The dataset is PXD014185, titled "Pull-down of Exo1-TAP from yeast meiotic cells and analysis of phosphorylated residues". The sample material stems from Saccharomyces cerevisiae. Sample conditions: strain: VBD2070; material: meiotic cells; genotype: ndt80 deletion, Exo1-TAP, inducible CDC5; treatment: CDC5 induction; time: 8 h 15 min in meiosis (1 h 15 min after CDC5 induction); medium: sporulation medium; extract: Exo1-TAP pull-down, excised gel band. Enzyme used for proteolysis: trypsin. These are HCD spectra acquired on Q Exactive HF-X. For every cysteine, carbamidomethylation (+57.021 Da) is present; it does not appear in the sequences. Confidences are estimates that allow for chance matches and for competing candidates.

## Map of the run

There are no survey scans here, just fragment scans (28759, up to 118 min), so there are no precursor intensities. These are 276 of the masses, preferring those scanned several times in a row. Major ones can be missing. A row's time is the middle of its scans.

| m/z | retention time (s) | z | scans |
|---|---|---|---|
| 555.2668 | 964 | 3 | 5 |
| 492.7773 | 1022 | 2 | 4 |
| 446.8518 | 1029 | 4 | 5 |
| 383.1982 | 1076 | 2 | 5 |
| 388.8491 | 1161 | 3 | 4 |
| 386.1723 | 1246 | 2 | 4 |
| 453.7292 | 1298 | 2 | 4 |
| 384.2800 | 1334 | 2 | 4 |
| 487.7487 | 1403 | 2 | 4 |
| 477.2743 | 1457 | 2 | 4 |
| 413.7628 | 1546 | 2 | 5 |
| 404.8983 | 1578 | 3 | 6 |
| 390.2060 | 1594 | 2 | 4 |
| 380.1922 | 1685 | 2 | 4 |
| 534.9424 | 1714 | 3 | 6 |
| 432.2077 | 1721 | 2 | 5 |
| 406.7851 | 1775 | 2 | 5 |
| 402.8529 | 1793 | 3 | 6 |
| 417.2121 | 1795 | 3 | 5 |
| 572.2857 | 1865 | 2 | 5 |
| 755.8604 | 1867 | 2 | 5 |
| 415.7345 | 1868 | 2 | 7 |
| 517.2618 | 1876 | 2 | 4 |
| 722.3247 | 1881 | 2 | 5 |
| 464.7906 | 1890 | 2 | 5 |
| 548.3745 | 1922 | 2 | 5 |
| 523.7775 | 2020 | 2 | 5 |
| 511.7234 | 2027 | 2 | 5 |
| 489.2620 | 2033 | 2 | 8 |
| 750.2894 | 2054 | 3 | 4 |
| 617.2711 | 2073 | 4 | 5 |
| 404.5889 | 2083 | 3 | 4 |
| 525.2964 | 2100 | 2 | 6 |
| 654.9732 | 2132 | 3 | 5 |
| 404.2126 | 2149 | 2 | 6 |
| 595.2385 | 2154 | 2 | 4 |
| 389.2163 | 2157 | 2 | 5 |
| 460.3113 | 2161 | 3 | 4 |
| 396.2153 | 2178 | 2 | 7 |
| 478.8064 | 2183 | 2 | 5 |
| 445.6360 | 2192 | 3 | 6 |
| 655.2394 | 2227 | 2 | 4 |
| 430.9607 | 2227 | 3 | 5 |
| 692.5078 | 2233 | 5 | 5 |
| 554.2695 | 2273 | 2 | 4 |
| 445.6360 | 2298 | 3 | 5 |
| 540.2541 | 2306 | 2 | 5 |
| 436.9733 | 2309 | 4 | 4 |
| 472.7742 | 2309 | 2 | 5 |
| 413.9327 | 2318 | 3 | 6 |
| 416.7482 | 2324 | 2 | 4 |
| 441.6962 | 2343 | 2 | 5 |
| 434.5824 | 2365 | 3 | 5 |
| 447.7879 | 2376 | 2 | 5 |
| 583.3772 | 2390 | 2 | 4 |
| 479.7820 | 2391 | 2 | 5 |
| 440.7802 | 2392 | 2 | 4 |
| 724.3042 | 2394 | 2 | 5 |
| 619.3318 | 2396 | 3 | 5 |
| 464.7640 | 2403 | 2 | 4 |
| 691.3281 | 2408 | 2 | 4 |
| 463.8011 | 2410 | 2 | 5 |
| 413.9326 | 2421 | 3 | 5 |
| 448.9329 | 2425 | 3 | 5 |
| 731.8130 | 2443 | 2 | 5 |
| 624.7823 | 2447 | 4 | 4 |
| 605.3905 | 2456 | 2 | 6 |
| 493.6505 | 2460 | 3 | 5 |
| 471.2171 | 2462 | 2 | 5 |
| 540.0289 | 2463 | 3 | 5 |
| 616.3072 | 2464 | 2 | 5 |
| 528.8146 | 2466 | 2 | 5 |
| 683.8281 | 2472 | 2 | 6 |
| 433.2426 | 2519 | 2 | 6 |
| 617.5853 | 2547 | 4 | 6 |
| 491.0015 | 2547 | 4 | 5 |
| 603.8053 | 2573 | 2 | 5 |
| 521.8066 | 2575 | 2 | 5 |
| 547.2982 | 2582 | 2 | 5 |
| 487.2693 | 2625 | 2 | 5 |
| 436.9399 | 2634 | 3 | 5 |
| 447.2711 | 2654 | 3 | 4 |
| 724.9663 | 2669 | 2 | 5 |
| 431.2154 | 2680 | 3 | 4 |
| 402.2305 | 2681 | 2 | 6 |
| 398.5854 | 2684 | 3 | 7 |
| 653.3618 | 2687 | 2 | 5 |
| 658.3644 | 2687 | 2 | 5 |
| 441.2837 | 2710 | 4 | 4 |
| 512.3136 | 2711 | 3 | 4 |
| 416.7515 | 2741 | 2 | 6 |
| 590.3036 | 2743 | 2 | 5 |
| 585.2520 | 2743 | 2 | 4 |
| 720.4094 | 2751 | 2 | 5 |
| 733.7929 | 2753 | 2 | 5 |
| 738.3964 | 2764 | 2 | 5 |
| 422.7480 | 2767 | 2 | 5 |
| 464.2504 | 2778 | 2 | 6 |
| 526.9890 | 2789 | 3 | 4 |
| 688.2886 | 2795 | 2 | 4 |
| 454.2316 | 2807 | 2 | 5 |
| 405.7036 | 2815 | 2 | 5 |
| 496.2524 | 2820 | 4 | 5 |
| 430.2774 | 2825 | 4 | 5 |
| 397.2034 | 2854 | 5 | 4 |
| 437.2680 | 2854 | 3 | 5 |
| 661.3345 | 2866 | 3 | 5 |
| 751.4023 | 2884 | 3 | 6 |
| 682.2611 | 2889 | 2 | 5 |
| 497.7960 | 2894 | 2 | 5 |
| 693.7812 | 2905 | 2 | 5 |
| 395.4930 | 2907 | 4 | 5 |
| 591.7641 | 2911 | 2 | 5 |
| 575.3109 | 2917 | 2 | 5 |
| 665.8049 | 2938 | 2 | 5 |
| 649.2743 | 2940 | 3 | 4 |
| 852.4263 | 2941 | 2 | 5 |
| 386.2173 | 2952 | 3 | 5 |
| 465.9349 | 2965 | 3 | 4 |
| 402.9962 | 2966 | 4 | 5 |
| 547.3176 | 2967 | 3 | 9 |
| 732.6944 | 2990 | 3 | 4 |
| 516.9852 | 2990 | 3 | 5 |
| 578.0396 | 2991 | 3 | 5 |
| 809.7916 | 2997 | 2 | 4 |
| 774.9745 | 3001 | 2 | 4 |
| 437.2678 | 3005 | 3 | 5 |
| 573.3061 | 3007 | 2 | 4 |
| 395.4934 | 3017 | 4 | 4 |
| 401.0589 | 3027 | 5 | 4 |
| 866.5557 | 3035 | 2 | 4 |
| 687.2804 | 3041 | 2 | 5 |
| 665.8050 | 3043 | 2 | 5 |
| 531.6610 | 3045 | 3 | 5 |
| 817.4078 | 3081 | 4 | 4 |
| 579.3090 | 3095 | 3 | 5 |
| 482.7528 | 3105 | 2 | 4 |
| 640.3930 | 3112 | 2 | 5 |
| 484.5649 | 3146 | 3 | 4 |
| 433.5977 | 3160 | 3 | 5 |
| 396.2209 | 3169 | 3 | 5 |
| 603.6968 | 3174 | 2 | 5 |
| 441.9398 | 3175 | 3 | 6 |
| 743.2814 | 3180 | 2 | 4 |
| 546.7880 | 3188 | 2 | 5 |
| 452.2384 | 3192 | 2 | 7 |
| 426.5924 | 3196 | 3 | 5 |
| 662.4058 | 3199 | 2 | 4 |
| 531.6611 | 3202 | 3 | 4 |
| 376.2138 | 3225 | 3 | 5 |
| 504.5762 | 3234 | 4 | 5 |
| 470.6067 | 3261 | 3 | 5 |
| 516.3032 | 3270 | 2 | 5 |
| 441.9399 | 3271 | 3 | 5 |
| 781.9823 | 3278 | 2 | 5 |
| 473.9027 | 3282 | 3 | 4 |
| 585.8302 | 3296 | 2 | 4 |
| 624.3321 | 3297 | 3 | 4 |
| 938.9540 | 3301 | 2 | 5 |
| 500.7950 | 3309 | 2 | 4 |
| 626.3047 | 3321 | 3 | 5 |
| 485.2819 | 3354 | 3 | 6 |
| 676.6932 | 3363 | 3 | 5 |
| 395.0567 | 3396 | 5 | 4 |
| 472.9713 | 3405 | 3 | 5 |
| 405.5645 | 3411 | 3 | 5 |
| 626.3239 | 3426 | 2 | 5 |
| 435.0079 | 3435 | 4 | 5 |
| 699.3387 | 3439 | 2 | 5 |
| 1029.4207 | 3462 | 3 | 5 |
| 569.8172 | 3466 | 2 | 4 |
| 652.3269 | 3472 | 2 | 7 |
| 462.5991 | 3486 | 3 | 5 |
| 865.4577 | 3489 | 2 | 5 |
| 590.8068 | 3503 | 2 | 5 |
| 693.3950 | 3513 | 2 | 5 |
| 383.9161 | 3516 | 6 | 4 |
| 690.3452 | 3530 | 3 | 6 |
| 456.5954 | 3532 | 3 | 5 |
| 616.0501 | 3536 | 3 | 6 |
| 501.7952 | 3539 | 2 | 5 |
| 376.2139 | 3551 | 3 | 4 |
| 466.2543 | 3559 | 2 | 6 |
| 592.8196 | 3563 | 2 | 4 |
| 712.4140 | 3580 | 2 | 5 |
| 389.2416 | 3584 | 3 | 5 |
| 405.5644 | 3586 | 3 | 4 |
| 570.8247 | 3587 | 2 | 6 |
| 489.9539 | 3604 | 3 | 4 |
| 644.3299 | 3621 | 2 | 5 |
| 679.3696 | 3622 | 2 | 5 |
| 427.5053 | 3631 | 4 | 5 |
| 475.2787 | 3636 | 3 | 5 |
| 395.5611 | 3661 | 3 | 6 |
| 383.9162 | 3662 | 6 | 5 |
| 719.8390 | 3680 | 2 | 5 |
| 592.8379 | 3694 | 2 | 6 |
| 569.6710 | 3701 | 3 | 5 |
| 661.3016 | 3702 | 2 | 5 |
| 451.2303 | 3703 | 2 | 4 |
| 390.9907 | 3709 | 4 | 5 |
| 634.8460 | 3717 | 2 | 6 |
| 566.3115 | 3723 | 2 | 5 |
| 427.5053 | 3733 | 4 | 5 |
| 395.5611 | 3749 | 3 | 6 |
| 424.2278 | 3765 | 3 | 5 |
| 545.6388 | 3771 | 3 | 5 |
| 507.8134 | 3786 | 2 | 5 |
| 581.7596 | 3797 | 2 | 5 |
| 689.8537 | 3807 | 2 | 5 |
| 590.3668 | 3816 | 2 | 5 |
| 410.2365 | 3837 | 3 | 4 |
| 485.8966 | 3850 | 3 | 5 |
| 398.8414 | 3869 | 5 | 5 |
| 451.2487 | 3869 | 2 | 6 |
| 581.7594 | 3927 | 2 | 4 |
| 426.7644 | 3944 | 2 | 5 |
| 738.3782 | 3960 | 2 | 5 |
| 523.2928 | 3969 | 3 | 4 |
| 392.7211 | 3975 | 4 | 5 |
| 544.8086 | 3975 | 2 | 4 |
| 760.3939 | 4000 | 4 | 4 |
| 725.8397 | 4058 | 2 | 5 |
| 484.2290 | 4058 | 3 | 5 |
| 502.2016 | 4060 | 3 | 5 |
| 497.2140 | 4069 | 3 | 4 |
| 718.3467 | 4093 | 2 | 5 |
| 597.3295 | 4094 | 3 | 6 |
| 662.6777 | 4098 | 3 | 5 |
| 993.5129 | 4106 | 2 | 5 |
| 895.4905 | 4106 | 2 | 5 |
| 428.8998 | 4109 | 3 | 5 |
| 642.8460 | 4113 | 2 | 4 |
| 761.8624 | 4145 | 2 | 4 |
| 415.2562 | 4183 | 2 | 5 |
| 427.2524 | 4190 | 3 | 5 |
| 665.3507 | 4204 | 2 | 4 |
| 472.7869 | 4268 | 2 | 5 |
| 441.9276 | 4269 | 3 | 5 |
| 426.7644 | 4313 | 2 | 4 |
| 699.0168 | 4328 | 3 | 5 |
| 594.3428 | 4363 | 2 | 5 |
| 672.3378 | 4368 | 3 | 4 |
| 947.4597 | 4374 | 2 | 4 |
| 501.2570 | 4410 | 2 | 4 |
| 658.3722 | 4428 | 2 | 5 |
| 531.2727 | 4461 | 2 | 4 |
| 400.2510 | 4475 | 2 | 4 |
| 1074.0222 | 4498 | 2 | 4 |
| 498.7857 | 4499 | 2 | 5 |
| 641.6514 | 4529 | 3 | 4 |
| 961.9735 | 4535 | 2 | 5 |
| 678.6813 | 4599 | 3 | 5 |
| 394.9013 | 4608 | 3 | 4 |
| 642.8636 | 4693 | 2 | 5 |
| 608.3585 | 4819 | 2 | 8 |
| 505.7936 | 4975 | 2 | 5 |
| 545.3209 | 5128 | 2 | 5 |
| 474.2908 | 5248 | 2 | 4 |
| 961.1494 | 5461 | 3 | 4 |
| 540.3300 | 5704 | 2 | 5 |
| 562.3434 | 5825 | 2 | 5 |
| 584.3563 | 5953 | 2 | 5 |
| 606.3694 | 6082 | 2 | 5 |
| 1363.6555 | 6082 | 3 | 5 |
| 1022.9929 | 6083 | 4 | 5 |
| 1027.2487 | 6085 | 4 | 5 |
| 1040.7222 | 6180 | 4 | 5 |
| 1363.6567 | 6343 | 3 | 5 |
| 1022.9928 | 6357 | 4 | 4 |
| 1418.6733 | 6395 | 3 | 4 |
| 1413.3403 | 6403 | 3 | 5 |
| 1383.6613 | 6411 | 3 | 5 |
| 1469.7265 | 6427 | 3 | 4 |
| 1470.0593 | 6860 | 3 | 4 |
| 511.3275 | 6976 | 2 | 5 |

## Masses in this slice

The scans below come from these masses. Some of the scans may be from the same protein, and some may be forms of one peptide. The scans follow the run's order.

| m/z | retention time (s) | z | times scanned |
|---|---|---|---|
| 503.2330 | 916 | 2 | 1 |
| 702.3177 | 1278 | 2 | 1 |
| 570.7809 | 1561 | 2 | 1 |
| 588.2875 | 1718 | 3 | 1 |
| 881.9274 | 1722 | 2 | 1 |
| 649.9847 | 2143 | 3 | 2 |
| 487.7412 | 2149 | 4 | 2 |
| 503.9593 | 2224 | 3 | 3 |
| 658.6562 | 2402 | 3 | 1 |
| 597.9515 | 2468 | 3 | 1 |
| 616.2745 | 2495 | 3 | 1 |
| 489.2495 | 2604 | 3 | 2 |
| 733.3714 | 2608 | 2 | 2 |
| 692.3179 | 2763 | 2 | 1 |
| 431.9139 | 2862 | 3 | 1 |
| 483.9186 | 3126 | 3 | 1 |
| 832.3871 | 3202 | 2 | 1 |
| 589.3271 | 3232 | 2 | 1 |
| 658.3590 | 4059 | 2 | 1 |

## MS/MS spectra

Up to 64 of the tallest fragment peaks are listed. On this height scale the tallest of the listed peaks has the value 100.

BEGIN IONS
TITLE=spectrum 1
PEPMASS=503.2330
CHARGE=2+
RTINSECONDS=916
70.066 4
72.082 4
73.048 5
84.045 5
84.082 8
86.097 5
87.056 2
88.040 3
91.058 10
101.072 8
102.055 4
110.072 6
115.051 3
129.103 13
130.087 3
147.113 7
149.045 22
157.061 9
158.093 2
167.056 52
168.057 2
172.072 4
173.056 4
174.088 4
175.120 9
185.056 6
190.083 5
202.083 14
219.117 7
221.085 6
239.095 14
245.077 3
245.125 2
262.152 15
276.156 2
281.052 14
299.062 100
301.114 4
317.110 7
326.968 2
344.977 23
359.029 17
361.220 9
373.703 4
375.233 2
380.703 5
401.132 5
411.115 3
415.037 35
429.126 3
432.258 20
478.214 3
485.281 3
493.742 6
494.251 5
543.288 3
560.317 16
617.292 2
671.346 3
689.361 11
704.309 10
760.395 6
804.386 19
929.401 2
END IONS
Peptide: SNDEQAVSR (99%)
Annotated peaks: 175.120 (y_1 +R) | 262.152 (y_2 +S) | 361.220 (y_3 +V) | 432.258 (y_4 +A) | 560.317 (y_5 +Q) | 689.361 (y_6 +E) | 804.386 (y_7 +D) | 202.083 (b_2 +SN) | 317.110 (b_3 +D) | 158.093 (y_1-17) | 245.125 (y_2-17) | 543.288 (y_5-17) | 671.346 (y_6-18) | 185.056 (b_2-17) | 429.126 (b_4-17) | 174.088 (a_2) | 72.082 (imm V) | 84.045 (imm E-18) | 87.056 (imm N) | 88.040 (imm D) | 101.072 (imm Q) | 102.055 (imm E)

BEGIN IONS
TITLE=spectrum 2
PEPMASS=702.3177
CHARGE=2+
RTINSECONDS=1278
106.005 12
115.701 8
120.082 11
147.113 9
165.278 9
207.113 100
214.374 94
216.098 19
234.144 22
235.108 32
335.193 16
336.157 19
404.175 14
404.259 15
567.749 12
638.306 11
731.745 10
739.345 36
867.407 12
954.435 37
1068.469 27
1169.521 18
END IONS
Peptide: SFTNSQTDSTTSK (99%)
Annotated peaks: 147.113 (y_1 +K) | 234.144 (y_2 +S) | 335.193 (y_3 +T) | 638.306 (y_6 +DST) | 739.345 (y_7 +T) | 867.407 (y_8 +Q) | 954.435 (y_9 +S) | 1068.469 (y_10 +N) | 1169.521 (y_11 +T) | 235.108 (b_2 +SF) | 336.157 (b_3 +T) | 207.113 (a_2) | 216.098 (internal TN) | 120.082 (imm F)

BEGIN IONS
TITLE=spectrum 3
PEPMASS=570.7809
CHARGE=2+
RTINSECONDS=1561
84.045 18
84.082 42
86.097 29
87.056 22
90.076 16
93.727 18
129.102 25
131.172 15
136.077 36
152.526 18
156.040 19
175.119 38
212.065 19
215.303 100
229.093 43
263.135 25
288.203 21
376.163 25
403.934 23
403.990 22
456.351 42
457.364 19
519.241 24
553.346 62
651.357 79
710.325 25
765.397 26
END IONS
Peptide: NNFNPHEIR (98%)
Annotated peaks: 175.119 (y_1 +R) | 288.203 (y_2 +I) | 651.357 (y_5 +PHE) | 765.397 (y_6 +N) | 229.093 (b_2 +NN) | 376.163 (b_3 +F) | 212.065 (b_2-17) | 87.056 (a_1) | 84.045 (imm E-18) | 86.097 (imm L/I)

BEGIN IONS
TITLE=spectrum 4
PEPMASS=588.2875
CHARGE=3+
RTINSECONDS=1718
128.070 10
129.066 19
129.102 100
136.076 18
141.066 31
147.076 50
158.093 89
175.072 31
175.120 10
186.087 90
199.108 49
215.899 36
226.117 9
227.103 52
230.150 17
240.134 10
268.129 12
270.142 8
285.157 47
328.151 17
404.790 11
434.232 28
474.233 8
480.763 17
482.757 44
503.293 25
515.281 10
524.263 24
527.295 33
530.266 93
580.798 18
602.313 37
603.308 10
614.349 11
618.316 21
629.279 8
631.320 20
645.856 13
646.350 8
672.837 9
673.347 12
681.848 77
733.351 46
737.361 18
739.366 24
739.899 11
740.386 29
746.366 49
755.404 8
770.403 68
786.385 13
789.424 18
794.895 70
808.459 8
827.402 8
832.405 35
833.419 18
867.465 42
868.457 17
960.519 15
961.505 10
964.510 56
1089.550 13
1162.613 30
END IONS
Peptide: SSPETTAEKVDDQTVR (99%)
Annotated peaks: 175.120 (y_1 +R) | 503.293 (y_4 +QTV) | 618.316 (y_5 +D) | 733.351 (y_6 +D) | 832.405 (y_7 +V) | 960.519 (y_8 +K) | 480.763 (y_8^2) | 1089.550 (y_9 +E) | 580.798 (y_10^2 +A) | 631.320 (y_11^2 +T) | 681.848 (y_12^2 +T) | 746.366 (y_13^2 +E) | 794.895 (y_14^2 +P) | 530.266 (y_14^3) | 175.072 (b_2 +SS) | 158.093 (y_1-17) | 672.837 (y_12-18^2) | 673.347 (y_12-17^2) | 737.361 (y_13-18^2) | 786.385 (y_14-17^2) | 147.076 (a_2) | 328.151 (internal PET) | 629.279 (internal PETTAE)

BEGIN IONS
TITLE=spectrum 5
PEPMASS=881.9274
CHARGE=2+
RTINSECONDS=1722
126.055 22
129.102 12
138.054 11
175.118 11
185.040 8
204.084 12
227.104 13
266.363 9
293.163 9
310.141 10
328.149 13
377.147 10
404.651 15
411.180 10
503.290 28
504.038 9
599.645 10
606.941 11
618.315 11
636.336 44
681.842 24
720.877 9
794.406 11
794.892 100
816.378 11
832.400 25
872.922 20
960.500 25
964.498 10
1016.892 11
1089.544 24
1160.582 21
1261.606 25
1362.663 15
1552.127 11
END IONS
Same neutral mass as scan 4, in a different charge state and at about the same time. Recurring here: that scan's y_1, y_4, y_5, y_7, y_8, y_9, y_12^2 and y_14^2.
Peptide: SSPETTAEKVDDQTVR (99%)
Annotated peaks: 175.118 (y_1 +R) | 503.290 (y_4 +QTV) | 618.315 (y_5 +D) | 832.400 (y_7 +VD) | 960.500 (y_8 +K) | 1089.544 (y_9 +E) | 1160.582 (y_10 +A) | 1362.663 (y_12 +TT) | 681.842 (y_12^2) | 794.892 (y_14^2 +PE) | 872.922 (precursor-18^2) | 328.149 (internal PET)

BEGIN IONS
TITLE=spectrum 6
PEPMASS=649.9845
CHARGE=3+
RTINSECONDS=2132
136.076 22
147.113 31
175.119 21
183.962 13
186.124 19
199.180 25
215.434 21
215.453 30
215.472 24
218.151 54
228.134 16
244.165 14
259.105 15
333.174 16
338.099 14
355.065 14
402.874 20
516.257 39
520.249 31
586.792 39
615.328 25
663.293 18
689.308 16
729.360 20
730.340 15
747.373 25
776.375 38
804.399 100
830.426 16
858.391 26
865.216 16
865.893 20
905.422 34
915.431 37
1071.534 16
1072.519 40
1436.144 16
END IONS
Peptide: RFPDVNEGKEITNDDAK (99%)
Annotated peaks: 147.113 (y_1 +K) | 218.151 (y_2 +A) | 333.174 (y_3 +D) | 663.293 (y_6 +TND) | 776.375 (y_7 +I) | 905.422 (y_8 +E) | 516.257 (b_4) | 615.328 (b_5 +V) | 729.360 (b_6 +N) | 915.431 (b_8 +EG) | 586.792 (b_10^2 +KE) | 865.893 (b_15^2) | 1072.519 (y_10-18) | 186.124 (internal GK)

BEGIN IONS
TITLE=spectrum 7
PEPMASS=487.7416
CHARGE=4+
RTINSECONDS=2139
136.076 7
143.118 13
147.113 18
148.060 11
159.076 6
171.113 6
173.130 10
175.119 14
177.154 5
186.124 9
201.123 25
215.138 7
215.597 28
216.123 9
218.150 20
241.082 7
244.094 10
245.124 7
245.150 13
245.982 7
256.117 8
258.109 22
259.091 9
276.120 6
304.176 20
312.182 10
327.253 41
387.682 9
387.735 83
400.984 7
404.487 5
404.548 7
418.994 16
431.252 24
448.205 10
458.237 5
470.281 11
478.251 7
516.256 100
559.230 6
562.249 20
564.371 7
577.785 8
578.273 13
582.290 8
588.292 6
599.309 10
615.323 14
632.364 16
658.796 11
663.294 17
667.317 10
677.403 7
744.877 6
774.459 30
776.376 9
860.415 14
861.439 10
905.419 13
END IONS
Same neutral mass as scan 6, at another charge and at about the same time. Recurring here: that scan's b_4, b_5, y_1, y_2, y_6, y_7 and y_8.
Peptide: RFPDVNEGKEITNDDAK (99%)
Annotated peaks: 147.113 (y_1 +K) | 218.150 (y_2 +A) | 448.205 (y_4 +DD) | 562.249 (y_5 +N) | 663.294 (y_6 +T) | 776.376 (y_7 +I) | 905.419 (y_8 +E) | 667.317 (y_12^2) | 387.682 (y_14^4 +DV) | 304.176 (b_2 +RF) | 516.256 (b_4 +PD) | 615.323 (b_5 +V) | 201.123 (y_2-17) | 215.597 (y_4-18^2) | 658.796 (y_12-17^2) | 577.785 (b_10-18^2) | 578.273 (b_10-17^2)

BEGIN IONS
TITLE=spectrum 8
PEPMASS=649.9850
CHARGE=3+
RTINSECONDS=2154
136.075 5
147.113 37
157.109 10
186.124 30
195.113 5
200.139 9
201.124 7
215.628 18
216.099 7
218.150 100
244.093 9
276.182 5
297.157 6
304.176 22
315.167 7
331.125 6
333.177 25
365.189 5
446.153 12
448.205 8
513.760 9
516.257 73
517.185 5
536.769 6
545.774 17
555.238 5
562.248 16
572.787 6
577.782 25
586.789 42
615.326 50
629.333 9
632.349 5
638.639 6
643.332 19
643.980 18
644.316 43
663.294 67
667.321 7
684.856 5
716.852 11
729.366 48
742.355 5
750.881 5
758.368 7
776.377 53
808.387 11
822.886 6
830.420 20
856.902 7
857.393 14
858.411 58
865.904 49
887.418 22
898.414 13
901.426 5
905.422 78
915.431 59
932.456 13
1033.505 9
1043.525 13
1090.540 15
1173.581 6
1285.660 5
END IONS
Same precursor as scan 6 and at about the same time. Shared peaks include that scan's b_10^2, b_15^2, y_1, y_2, y_3, y_6, y_7 and y_8.
Peptide: RFPDVNEGKEITNDDAK (99%)
Annotated peaks: 147.113 (y_1 +K) | 218.150 (y_2 +A) | 333.177 (y_3 +D) | 448.205 (y_4 +D) | 562.248 (y_5 +N) | 663.294 (y_6 +T) | 776.377 (y_7 +I) | 905.422 (y_8 +E) | 1090.540 (y_10 +GK) | 545.774 (y_10^2) | 667.321 (y_12^2 +NE) | 716.852 (y_13^2 +V) | 822.886 (y_15^2 +PD) | 304.176 (b_2 +RF) | 516.257 (b_4 +PD) | 615.326 (b_5 +V) | 729.366 (b_6 +N) | 365.189 (b_6^2) | 858.411 (b_7 +E) | 915.431 (b_8 +G) | 1043.525 (b_9 +K) | 586.789 (b_10^2 +E) | 1285.660 (b_11 +I) | 643.332 (b_11^2) | 750.881 (b_13^2 +TN) | 808.387 (b_14^2 +D) | 865.904 (b_15^2 +D) | 901.426 (b_16^2 +A) | 200.139 (y_2-18) | 201.124 (y_2-17) | 315.167 (y_3-18) | 758.368 (y_7-18) | 887.418 (y_8-18) | 536.769 (y_10-18^2) | 898.414 (b_8-17) | 513.760 (b_9-17^2) | 577.782 (b_10-18^2) | 684.856 (b_12-18^2) | 742.355 (b_13-17^2) | 856.902 (b_15-18^2) | 857.393 (b_15-17^2) | 276.182 (a_2) | 830.420 (a_7) | 643.980 (precursor-18^3) | 644.316 (precursor-17^3) | 186.124 (internal GK) | 216.099 (internal TN) | 244.093 (internal NE) | 331.125 (internal TND) | 446.153 (internal TNDD) | 555.238 (internal PDVNE)

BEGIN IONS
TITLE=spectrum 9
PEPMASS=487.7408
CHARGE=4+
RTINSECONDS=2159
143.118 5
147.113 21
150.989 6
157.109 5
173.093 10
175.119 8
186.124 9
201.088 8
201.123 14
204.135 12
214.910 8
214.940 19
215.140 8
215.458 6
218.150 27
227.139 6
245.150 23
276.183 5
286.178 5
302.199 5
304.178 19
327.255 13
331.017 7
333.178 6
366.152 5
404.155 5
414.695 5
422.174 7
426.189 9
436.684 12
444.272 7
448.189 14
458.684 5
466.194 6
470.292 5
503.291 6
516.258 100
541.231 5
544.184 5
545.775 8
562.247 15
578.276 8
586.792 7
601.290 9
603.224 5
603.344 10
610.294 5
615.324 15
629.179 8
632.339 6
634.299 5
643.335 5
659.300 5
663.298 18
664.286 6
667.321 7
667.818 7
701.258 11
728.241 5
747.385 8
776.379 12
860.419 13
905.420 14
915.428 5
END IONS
The same neutral mass as scan 8, in a different charge state and at about the same time. The peaks in common include that scan's y_2, y_3, y_5, y_6, y_7, y_8, y_10^2 and y_12^2.
Peptide: RFPDVNEGKEITNDDAK (99%)
Annotated peaks: 147.113 (y_1 +K) | 218.150 (y_2 +A) | 333.178 (y_3 +D) | 562.247 (y_5 +ND) | 663.298 (y_6 +T) | 776.379 (y_7 +I) | 905.420 (y_8 +E) | 545.775 (y_10^2 +GK) | 610.294 (y_11^2 +E) | 667.321 (y_12^2 +N) | 304.178 (b_2 +RF) | 516.258 (b_4 +PD) | 615.324 (b_5 +V) | 915.428 (b_8 +NEG) | 586.792 (b_10^2 +KE) | 643.335 (b_11^2 +I) | 601.290 (b_16^3) | 201.123 (y_2-17) | 578.276 (b_10-17^2) | 276.183 (a_2) | 186.124 (internal GK) | 215.140 (internal IT) | 667.818 (y_12^2 M+1)

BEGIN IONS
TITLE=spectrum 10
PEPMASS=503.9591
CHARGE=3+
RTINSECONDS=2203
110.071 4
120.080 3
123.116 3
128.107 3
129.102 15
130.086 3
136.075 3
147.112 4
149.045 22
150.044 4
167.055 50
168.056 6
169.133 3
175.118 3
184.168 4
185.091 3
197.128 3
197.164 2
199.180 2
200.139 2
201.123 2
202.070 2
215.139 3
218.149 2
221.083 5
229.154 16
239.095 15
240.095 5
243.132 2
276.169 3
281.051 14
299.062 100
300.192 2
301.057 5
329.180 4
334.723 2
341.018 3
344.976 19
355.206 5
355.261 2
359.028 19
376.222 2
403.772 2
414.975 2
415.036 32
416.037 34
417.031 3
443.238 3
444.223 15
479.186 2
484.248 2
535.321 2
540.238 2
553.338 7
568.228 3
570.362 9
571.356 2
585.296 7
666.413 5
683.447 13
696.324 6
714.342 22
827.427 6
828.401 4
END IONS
Peptide: KIITNLIETEHAK (99%)
Annotated peaks: 147.112 (y_1 +K) | 218.149 (y_2 +A) | 355.206 (y_3 +H) | 484.248 (y_4 +E) | 585.296 (y_5 +T) | 714.342 (y_6 +E) | 827.427 (y_7 +I) | 570.362 (b_5) | 683.447 (b_6 +L) | 129.102 (y_1-18) | 130.086 (y_1-17) | 200.139 (y_2-18) | 201.123 (y_2-17) | 696.324 (y_6-18) | 169.133 (b_3-18^2) | 553.338 (b_5-17) | 666.413 (b_6-17) | 110.071 (imm H)

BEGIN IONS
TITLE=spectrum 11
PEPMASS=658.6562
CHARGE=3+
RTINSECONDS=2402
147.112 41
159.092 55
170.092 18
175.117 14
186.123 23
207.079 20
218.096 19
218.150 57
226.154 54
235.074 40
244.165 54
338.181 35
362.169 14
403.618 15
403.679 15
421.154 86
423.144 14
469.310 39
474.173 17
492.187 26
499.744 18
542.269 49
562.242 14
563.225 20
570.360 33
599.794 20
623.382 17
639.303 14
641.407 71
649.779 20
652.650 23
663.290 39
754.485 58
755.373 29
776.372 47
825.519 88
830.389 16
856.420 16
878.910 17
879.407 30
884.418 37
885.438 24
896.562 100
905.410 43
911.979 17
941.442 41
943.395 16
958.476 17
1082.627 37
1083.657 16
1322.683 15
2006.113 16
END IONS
Against scan 7, this peptide measures about 26.01 Da heavier. The peaks in common include scan 7's y_1, y_2, y_5, y_6, y_7 and y_8. Moved by the same mass: that scan's b_4 to 542.269.
Peptide: (+26)-RFPDVNEGKEITNDDAK (80%)
Annotated peaks: 147.112 (y_1 +K) | 218.150 (y_2 +A) | 562.242 (y_5 +NDD) | 663.290 (y_6 +T) | 776.372 (y_7 +I) | 905.410 (y_8 +E) | 542.269 (b_4) | 755.373 (b_6 +VN) | 884.418 (b_7 +E) | 941.442 (b_8 +G) | 599.794 (b_10^2 +KE) | 878.910 (b_15^2) | 856.420 (a_7) | 652.650 (precursor-18^3) | 879.407 (b_15^2 M+1)

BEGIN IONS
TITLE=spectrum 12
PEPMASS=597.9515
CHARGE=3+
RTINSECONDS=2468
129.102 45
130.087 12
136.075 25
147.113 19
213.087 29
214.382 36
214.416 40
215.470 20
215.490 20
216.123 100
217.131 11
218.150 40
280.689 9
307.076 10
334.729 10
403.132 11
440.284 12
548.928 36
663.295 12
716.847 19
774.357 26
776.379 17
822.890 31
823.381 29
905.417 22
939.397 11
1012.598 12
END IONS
Against scan 6, the neutral mass is about 156.10 Da lighter. Recurring here: that scan's y_1, y_2, y_6, y_7 and y_8.
Peptide: FPDVNEGKEITNDDAK (99%)
Annotated peaks: 147.113 (y_1 +K) | 218.150 (y_2 +A) | 663.295 (y_6) | 776.379 (y_7 +I) | 905.417 (y_8 +E) | 716.847 (y_13^2) | 774.357 (y_14^2 +D) | 822.890 (y_15^2 +P) | 548.928 (y_15^3) | 823.381 (b_15^2) | 129.102 (y_1-18) | 130.087 (y_1-17) | 217.131 (a_2)

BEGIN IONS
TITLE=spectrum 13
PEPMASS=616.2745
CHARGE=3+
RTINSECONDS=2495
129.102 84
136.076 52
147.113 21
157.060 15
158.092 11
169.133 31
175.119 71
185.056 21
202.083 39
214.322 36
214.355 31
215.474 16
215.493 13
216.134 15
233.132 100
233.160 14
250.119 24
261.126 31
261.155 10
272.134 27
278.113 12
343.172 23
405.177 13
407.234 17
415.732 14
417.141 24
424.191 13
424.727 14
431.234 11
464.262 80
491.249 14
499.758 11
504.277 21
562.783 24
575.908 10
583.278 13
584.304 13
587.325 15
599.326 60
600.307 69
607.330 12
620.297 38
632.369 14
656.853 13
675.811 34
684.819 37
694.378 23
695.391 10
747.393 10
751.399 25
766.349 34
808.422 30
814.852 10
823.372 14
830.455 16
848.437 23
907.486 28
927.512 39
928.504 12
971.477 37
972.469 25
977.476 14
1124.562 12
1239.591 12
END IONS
Peptide: SNNYEDFETDKELSR (99%)
Annotated peaks: 175.119 (y_1 +R) | 504.277 (y_4 +ELS) | 632.369 (y_5 +K) | 747.393 (y_6 +D) | 424.727 (y_7^2 +T) | 1124.562 (y_9 +FE) | 562.783 (y_9^2) | 1239.591 (y_10 +D) | 620.297 (y_10^2) | 684.819 (y_11^2 +E) | 766.349 (y_12^2 +Y) | 823.372 (y_13^2 +N) | 202.083 (b_2 +SN) | 158.092 (y_1-17) | 675.811 (y_11-18^2) | 814.852 (y_13-17^2) | 185.056 (b_2-17) | 136.076 (imm Y)
Looks chimeric with: M(ox)IYNSTVM(ox)LK (2+), giving 147.113 (y_1) | 261.126 (b_2) | 407.234 (y_3) | 424.191 (b_3) | 694.378 (y_6) | 808.422 (y_7)

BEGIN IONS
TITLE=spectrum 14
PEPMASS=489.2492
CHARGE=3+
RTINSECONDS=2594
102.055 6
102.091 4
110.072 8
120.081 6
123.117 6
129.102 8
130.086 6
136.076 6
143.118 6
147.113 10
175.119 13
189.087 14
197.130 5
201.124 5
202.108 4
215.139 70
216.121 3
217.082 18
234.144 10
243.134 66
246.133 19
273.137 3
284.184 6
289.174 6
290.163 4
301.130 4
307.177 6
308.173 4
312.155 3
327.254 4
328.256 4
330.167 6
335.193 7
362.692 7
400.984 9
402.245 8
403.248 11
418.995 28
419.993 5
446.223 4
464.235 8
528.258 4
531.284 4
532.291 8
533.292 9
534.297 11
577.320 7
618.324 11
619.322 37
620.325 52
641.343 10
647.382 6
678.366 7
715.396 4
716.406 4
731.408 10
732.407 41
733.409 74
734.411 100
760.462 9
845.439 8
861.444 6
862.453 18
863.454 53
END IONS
Peptide: GIHYGLM(ox)TLETSK (90%)
Annotated peaks: 147.113 (y_1 +K) | 234.144 (y_2 +S) | 335.193 (y_3 +T) | 464.235 (y_4 +E) | 577.320 (y_5 +L) | 678.366 (y_6 +T) | 308.173 (b_3 +GIH) | 528.258 (b_5 +YG) | 641.343 (b_6 +L) | 129.102 (y_1-18) | 130.086 (y_1-17) | 446.223 (y_4-18) | 290.163 (b_3-18) | 143.118 (a_2) | 102.055 (imm E) | 110.072 (imm H) | 136.076 (imm Y)

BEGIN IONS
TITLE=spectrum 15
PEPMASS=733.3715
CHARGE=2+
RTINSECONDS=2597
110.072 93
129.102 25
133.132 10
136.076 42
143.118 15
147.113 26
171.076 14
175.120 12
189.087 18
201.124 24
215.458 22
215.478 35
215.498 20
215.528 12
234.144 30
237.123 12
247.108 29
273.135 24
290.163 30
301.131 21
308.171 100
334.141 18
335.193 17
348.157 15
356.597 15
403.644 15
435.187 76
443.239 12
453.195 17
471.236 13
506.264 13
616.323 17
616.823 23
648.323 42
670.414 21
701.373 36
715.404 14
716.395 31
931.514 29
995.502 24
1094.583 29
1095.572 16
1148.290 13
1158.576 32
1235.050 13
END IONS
The same neutral mass as scan 14, at another charge and at about the same time. The peaks in common include that scan's b_3, y_1, y_2 and y_3.
Peptide: GIHYGLM(ox)TLETSK (99%)
Annotated peaks: 147.113 (y_1 +K) | 234.144 (y_2 +S) | 335.193 (y_3 +T) | 995.502 (y_9) | 1158.576 (y_10 +Y) | 648.323 (y_11^2 +H) | 308.171 (b_3 +GIH) | 471.236 (b_4 +Y) | 129.102 (y_1-18) | 931.514 (y_9-64) | 616.323 (y_11-64^2) | 290.163 (b_3-18) | 143.118 (a_2) | 443.239 (a_4) | 701.373 (precursor-64^2) | 110.072 (imm H) | 136.076 (imm Y) | 616.823 (y_11-64^2 M+1)

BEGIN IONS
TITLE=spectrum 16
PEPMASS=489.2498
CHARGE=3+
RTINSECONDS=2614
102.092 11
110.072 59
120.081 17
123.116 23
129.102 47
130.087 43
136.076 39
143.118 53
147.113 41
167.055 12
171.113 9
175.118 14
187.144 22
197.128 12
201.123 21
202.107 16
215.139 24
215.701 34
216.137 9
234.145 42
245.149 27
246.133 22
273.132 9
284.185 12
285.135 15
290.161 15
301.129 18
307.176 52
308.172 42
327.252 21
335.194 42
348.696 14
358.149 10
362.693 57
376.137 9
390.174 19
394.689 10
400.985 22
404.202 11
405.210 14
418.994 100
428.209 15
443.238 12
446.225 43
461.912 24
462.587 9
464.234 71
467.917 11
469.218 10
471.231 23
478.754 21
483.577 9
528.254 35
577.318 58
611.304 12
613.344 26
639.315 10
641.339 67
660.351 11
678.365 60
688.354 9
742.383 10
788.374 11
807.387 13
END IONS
The same neutral mass as scan 15, at another charge and at about the same time. Shared peaks include scan 15's b_3, b_4, y_1, y_2 and y_3.
Peptide: GIHYGLM(ox)TLETSK (99%)
Annotated peaks: 147.113 (y_1 +K) | 234.145 (y_2 +S) | 335.194 (y_3 +T) | 464.234 (y_4 +E) | 577.318 (y_5 +L) | 678.365 (y_6 +T) | 171.113 (b_2 +GI) | 308.172 (b_3 +H) | 471.231 (b_4 +Y) | 528.254 (b_5 +G) | 641.339 (b_6 +L) | 788.374 (b_7 +M(ox)) | 394.689 (b_7^2) | 129.102 (y_1-18) | 130.087 (y_1-17) | 216.137 (y_2-18) | 446.225 (y_4-18) | 660.351 (y_6-18) | 807.387 (y_7-18) | 404.202 (y_7-18^2) | 639.315 (y_11-18^2) | 290.161 (b_3-18) | 143.118 (a_2) | 443.238 (a_4) | 613.344 (a_6) | 467.917 (precursor-64^3) | 483.577 (precursor-17^3) | 187.144 (internal TL-28) | 197.128 (internal TL-18) | 215.139 (internal TL) | 273.132 (internal HY-28) | 301.129 (internal HY) | 358.149 (internal HYG) | 110.072 (imm H) | 136.076 (imm Y)

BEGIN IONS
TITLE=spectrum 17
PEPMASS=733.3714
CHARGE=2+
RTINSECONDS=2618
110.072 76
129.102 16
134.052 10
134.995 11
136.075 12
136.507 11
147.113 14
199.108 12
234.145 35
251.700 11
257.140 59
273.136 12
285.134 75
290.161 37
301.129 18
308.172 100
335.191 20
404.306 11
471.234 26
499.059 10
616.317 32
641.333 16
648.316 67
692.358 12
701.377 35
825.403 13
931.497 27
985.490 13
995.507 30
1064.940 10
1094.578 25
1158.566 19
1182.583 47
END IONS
The same precursor as scan 15 and at about the same time. The peaks in common include scan 15's b_3, b_4, y_1, y_2, y_3, y_9, y_10 and y_11^2.
Peptide: GIHYGLM(ox)TLETSK (99%)
Annotated peaks: 147.113 (y_1 +K) | 234.145 (y_2 +S) | 335.191 (y_3 +T) | 825.403 (y_7) | 995.507 (y_9 +GL) | 1158.566 (y_10 +Y) | 648.316 (y_11^2 +H) | 308.172 (b_3 +GIH) | 471.234 (b_4 +Y) | 641.333 (b_6 +GL) | 129.102 (y_1-18) | 1094.578 (y_10-64) | 616.317 (y_11-64^2) | 290.161 (b_3-18) | 701.377 (precursor-64^2) | 273.136 (internal HY-28) | 301.129 (internal HY) | 110.072 (imm H) | 136.075 (imm Y)

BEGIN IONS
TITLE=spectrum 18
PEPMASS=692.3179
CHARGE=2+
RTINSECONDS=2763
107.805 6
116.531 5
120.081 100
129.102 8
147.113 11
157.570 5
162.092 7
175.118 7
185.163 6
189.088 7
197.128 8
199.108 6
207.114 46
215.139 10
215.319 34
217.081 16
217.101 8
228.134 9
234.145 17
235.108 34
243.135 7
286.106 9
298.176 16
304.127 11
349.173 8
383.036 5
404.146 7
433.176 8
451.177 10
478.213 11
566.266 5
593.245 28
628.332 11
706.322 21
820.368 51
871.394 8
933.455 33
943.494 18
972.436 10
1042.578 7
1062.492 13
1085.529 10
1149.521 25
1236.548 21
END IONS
Peptide: FSSEINIDEDSK (99%)
Annotated peaks: 147.113 (y_1 +K) | 234.145 (y_2 +S) | 349.173 (y_3 +D) | 478.213 (y_4 +E) | 593.245 (y_5 +D) | 706.322 (y_6 +I) | 820.368 (y_7 +N) | 933.455 (y_8 +I) | 1062.492 (y_9 +E) | 1149.521 (y_10 +S) | 1236.548 (y_11 +S) | 235.108 (b_2 +FS) | 451.177 (b_4 +SE) | 129.102 (y_1-18) | 566.266 (y_10-18^2) | 217.101 (b_2-18) | 304.127 (b_3-18) | 433.176 (b_4-18) | 207.114 (a_2) | 189.088 (internal SE-28) | 215.139 (internal EI-28) | 217.081 (internal SE) | 228.134 (internal IN) | 243.135 (internal EI) | 120.081 (imm F)

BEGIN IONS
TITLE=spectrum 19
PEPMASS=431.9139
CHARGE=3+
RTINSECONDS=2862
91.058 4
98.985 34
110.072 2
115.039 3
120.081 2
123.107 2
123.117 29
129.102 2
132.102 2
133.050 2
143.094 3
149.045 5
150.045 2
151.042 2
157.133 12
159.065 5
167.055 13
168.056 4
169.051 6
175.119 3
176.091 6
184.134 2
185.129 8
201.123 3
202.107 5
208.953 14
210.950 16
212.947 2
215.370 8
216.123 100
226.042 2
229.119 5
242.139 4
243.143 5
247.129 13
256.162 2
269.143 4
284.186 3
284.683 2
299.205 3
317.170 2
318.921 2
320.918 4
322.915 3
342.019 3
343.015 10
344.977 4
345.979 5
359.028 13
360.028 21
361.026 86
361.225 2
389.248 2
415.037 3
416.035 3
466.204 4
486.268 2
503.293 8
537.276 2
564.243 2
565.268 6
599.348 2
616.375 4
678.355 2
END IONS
Peptide: VDHNVLLNTLR (90%)
Annotated peaks: 175.119 (y_1 +R) | 389.248 (y_3 +TL) | 503.293 (y_4 +N) | 616.375 (y_5 +L) | 466.204 (b_4) | 565.268 (b_5 +V) | 678.355 (b_6 +L) | 486.268 (y_4-17) | 243.143 (y_4-18^2) | 599.348 (y_5-17) | 537.276 (a_5) | 110.072 (imm H)

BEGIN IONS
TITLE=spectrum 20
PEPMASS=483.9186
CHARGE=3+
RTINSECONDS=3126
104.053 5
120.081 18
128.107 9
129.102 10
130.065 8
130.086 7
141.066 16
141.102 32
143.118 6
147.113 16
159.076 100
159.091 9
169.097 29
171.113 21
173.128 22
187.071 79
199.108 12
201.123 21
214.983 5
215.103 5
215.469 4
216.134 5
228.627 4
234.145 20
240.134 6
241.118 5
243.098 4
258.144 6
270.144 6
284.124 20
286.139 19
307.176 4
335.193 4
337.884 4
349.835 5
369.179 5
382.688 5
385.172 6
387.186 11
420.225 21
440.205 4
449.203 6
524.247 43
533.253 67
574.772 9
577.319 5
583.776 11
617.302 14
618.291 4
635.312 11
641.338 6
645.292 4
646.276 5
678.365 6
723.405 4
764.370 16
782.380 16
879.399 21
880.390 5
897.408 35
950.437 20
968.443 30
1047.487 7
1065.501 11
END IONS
Against scan 14, the neutral mass is about 15.99 Da lighter. Recurring here: scan 14's b_6, y_1, y_2, y_3, y_5 and y_6.
Peptide: GIHYGLMTLETSK (90%)
Annotated peaks: 147.113 (y_1 +K) | 234.145 (y_2 +S) | 335.193 (y_3 +T) | 577.319 (y_5 +LE) | 678.365 (y_6 +T) | 171.113 (b_2 +GI) | 641.338 (b_6) | 129.102 (y_1-18) | 130.086 (y_1-17) | 216.134 (y_2-18) | 143.118 (a_2) | 104.053 (imm M)

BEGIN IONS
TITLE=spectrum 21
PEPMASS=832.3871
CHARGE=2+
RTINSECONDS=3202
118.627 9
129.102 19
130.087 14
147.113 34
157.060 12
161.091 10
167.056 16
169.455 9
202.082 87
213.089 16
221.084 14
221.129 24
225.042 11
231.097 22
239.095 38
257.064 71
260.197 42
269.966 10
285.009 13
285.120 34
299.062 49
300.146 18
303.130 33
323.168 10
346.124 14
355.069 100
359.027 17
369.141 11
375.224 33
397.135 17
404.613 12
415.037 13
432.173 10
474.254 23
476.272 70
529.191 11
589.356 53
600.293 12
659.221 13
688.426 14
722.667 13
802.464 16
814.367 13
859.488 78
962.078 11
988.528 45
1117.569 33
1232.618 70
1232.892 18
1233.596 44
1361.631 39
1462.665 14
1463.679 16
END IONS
Peptide: SNTEDEEGNVLTDLK (99%)
Annotated peaks: 147.113 (y_1 +K) | 260.197 (y_2 +L) | 375.224 (y_3 +D) | 476.272 (y_4 +T) | 589.356 (y_5 +L) | 688.426 (y_6 +V) | 802.464 (y_7 +N) | 859.488 (y_8 +G) | 988.528 (y_9 +E) | 1117.569 (y_10 +E) | 1361.631 (y_12 +ED) | 202.082 (b_2 +SN) | 303.130 (b_3 +T) | 432.173 (b_4 +E) | 129.102 (y_1-18) | 130.087 (y_1-17) | 285.120 (b_3-18) | 529.191 (b_5-18) | 659.221 (b_6-17) | 213.089 (internal TE-18) | 231.097 (internal TE) | 346.124 (internal TED)

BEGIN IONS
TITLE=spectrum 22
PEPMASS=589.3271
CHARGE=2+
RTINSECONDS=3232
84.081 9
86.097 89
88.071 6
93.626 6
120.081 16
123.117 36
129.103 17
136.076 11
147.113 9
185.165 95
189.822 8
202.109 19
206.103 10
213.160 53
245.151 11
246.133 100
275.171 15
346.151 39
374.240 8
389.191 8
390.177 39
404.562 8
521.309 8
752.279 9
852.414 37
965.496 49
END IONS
Peptide: VIISEDFVQK (99%)
Annotated peaks: 147.113 (y_1 +K) | 275.171 (y_2 +Q) | 374.240 (y_3 +V) | 521.309 (y_4 +F) | 852.414 (y_7 +SED) | 965.496 (y_8 +I) | 213.160 (b_2 +VI) | 129.103 (y_1-18) | 185.165 (a_2) | 84.081 (imm K-17) | 86.097 (imm L/I) | 120.081 (imm F)

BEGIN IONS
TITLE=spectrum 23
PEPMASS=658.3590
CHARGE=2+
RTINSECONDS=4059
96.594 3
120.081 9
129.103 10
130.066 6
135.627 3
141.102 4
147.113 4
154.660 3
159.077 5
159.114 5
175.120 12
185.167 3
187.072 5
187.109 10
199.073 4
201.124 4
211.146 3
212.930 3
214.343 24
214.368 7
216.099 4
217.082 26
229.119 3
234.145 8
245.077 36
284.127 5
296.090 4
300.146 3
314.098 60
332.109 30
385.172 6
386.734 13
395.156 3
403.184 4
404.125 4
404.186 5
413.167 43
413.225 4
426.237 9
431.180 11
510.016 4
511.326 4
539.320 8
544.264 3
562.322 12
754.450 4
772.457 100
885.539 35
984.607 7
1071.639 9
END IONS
Peptide: DESVLPISQLSK (99%)
Annotated peaks: 147.113 (y_1 +K) | 234.145 (y_2 +S) | 562.322 (y_5 +SQL) | 772.457 (y_7 +PI) | 386.734 (y_7^2) | 885.539 (y_8 +L) | 984.607 (y_9 +V) | 1071.639 (y_10 +S) | 245.077 (b_2 +DE) | 332.109 (b_3 +S) | 431.180 (b_4 +V) | 544.264 (b_5 +L) | 129.103 (y_1-18) | 754.450 (y_7-18) | 314.098 (b_3-18) | 413.167 (b_4-18) | 217.082 (a_2) | 403.184 (a_4) | 159.114 (internal SV-28) | 187.109 (internal SV) | 201.124 (internal IS) | 211.146 (internal LP) | 216.099 (internal SQ) | 426.237 (internal PISQ) | 539.320 (internal PISQL)

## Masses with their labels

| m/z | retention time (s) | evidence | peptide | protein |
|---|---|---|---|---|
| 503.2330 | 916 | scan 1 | SNDEQAVSR | a variant or close relative of RED1 |
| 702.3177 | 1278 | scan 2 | SFTNSQTDSTTSK | MRC1 |
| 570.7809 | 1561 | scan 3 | NNFNPHEIR | MRC1 |
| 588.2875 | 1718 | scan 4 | SSPETTAEKVDDQTVR | a variant or close relative of RED1 |
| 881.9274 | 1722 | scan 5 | SSPETTAEKVDDQTVR | a variant or close relative of RED1 |
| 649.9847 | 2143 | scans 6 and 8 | RFPDVNEGKEITNDDAK | a variant or close relative of RED1 |
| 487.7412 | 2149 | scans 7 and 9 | RFPDVNEGKEITNDDAK | a variant or close relative of RED1 |
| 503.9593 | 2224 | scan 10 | KIITNLIETEHAK | RED1 |
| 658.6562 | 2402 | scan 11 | (+26)-RFPDVNEGKEITNDDAK (uncertain) | a variant or close relative of RED1, if the peptide is right |
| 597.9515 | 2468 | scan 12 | FPDVNEGKEITNDDAK | a variant or close relative of RED1 |
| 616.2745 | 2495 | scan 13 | SNNYEDFETDKELSR | MRC1 |
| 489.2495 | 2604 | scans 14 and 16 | GIHYGLM(ox)TLETSK | RED1 |
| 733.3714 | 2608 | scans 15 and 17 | GIHYGLM(ox)TLETSK | RED1 |
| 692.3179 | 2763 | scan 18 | FSSEINIDEDSK | RED1 |
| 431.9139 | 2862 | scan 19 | VDHNVLLNTLR | MRC1 |
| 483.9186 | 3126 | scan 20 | GIHYGLMTLETSK | RED1 |
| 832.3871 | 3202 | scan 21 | SNTEDEEGNVLTDLK | a variant or close relative of RED1 |
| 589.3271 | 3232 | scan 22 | VIISEDFVQK | MRC1 |
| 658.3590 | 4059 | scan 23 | DESVLPISQLSK | MRC1 |

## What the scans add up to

- Scans 1, 4, 5, 6, 7, 8, 9, 10, 12, 14, 15, 16, 17, 18, 20 and 21: 8 peptides of Protein RED1 (RED1, P14291) or of its close relatives. Scan 11 may belong here too.
- Scans 2, 3, 13, 19, 22 and 23: 6 peptides of Mediator of replication checkpoint protein 1 (MRC1, P25588). These scans cover residues 427-438, 467-477, 758-766, 908-917, 924-938 and 961-973 of its 1096 residues.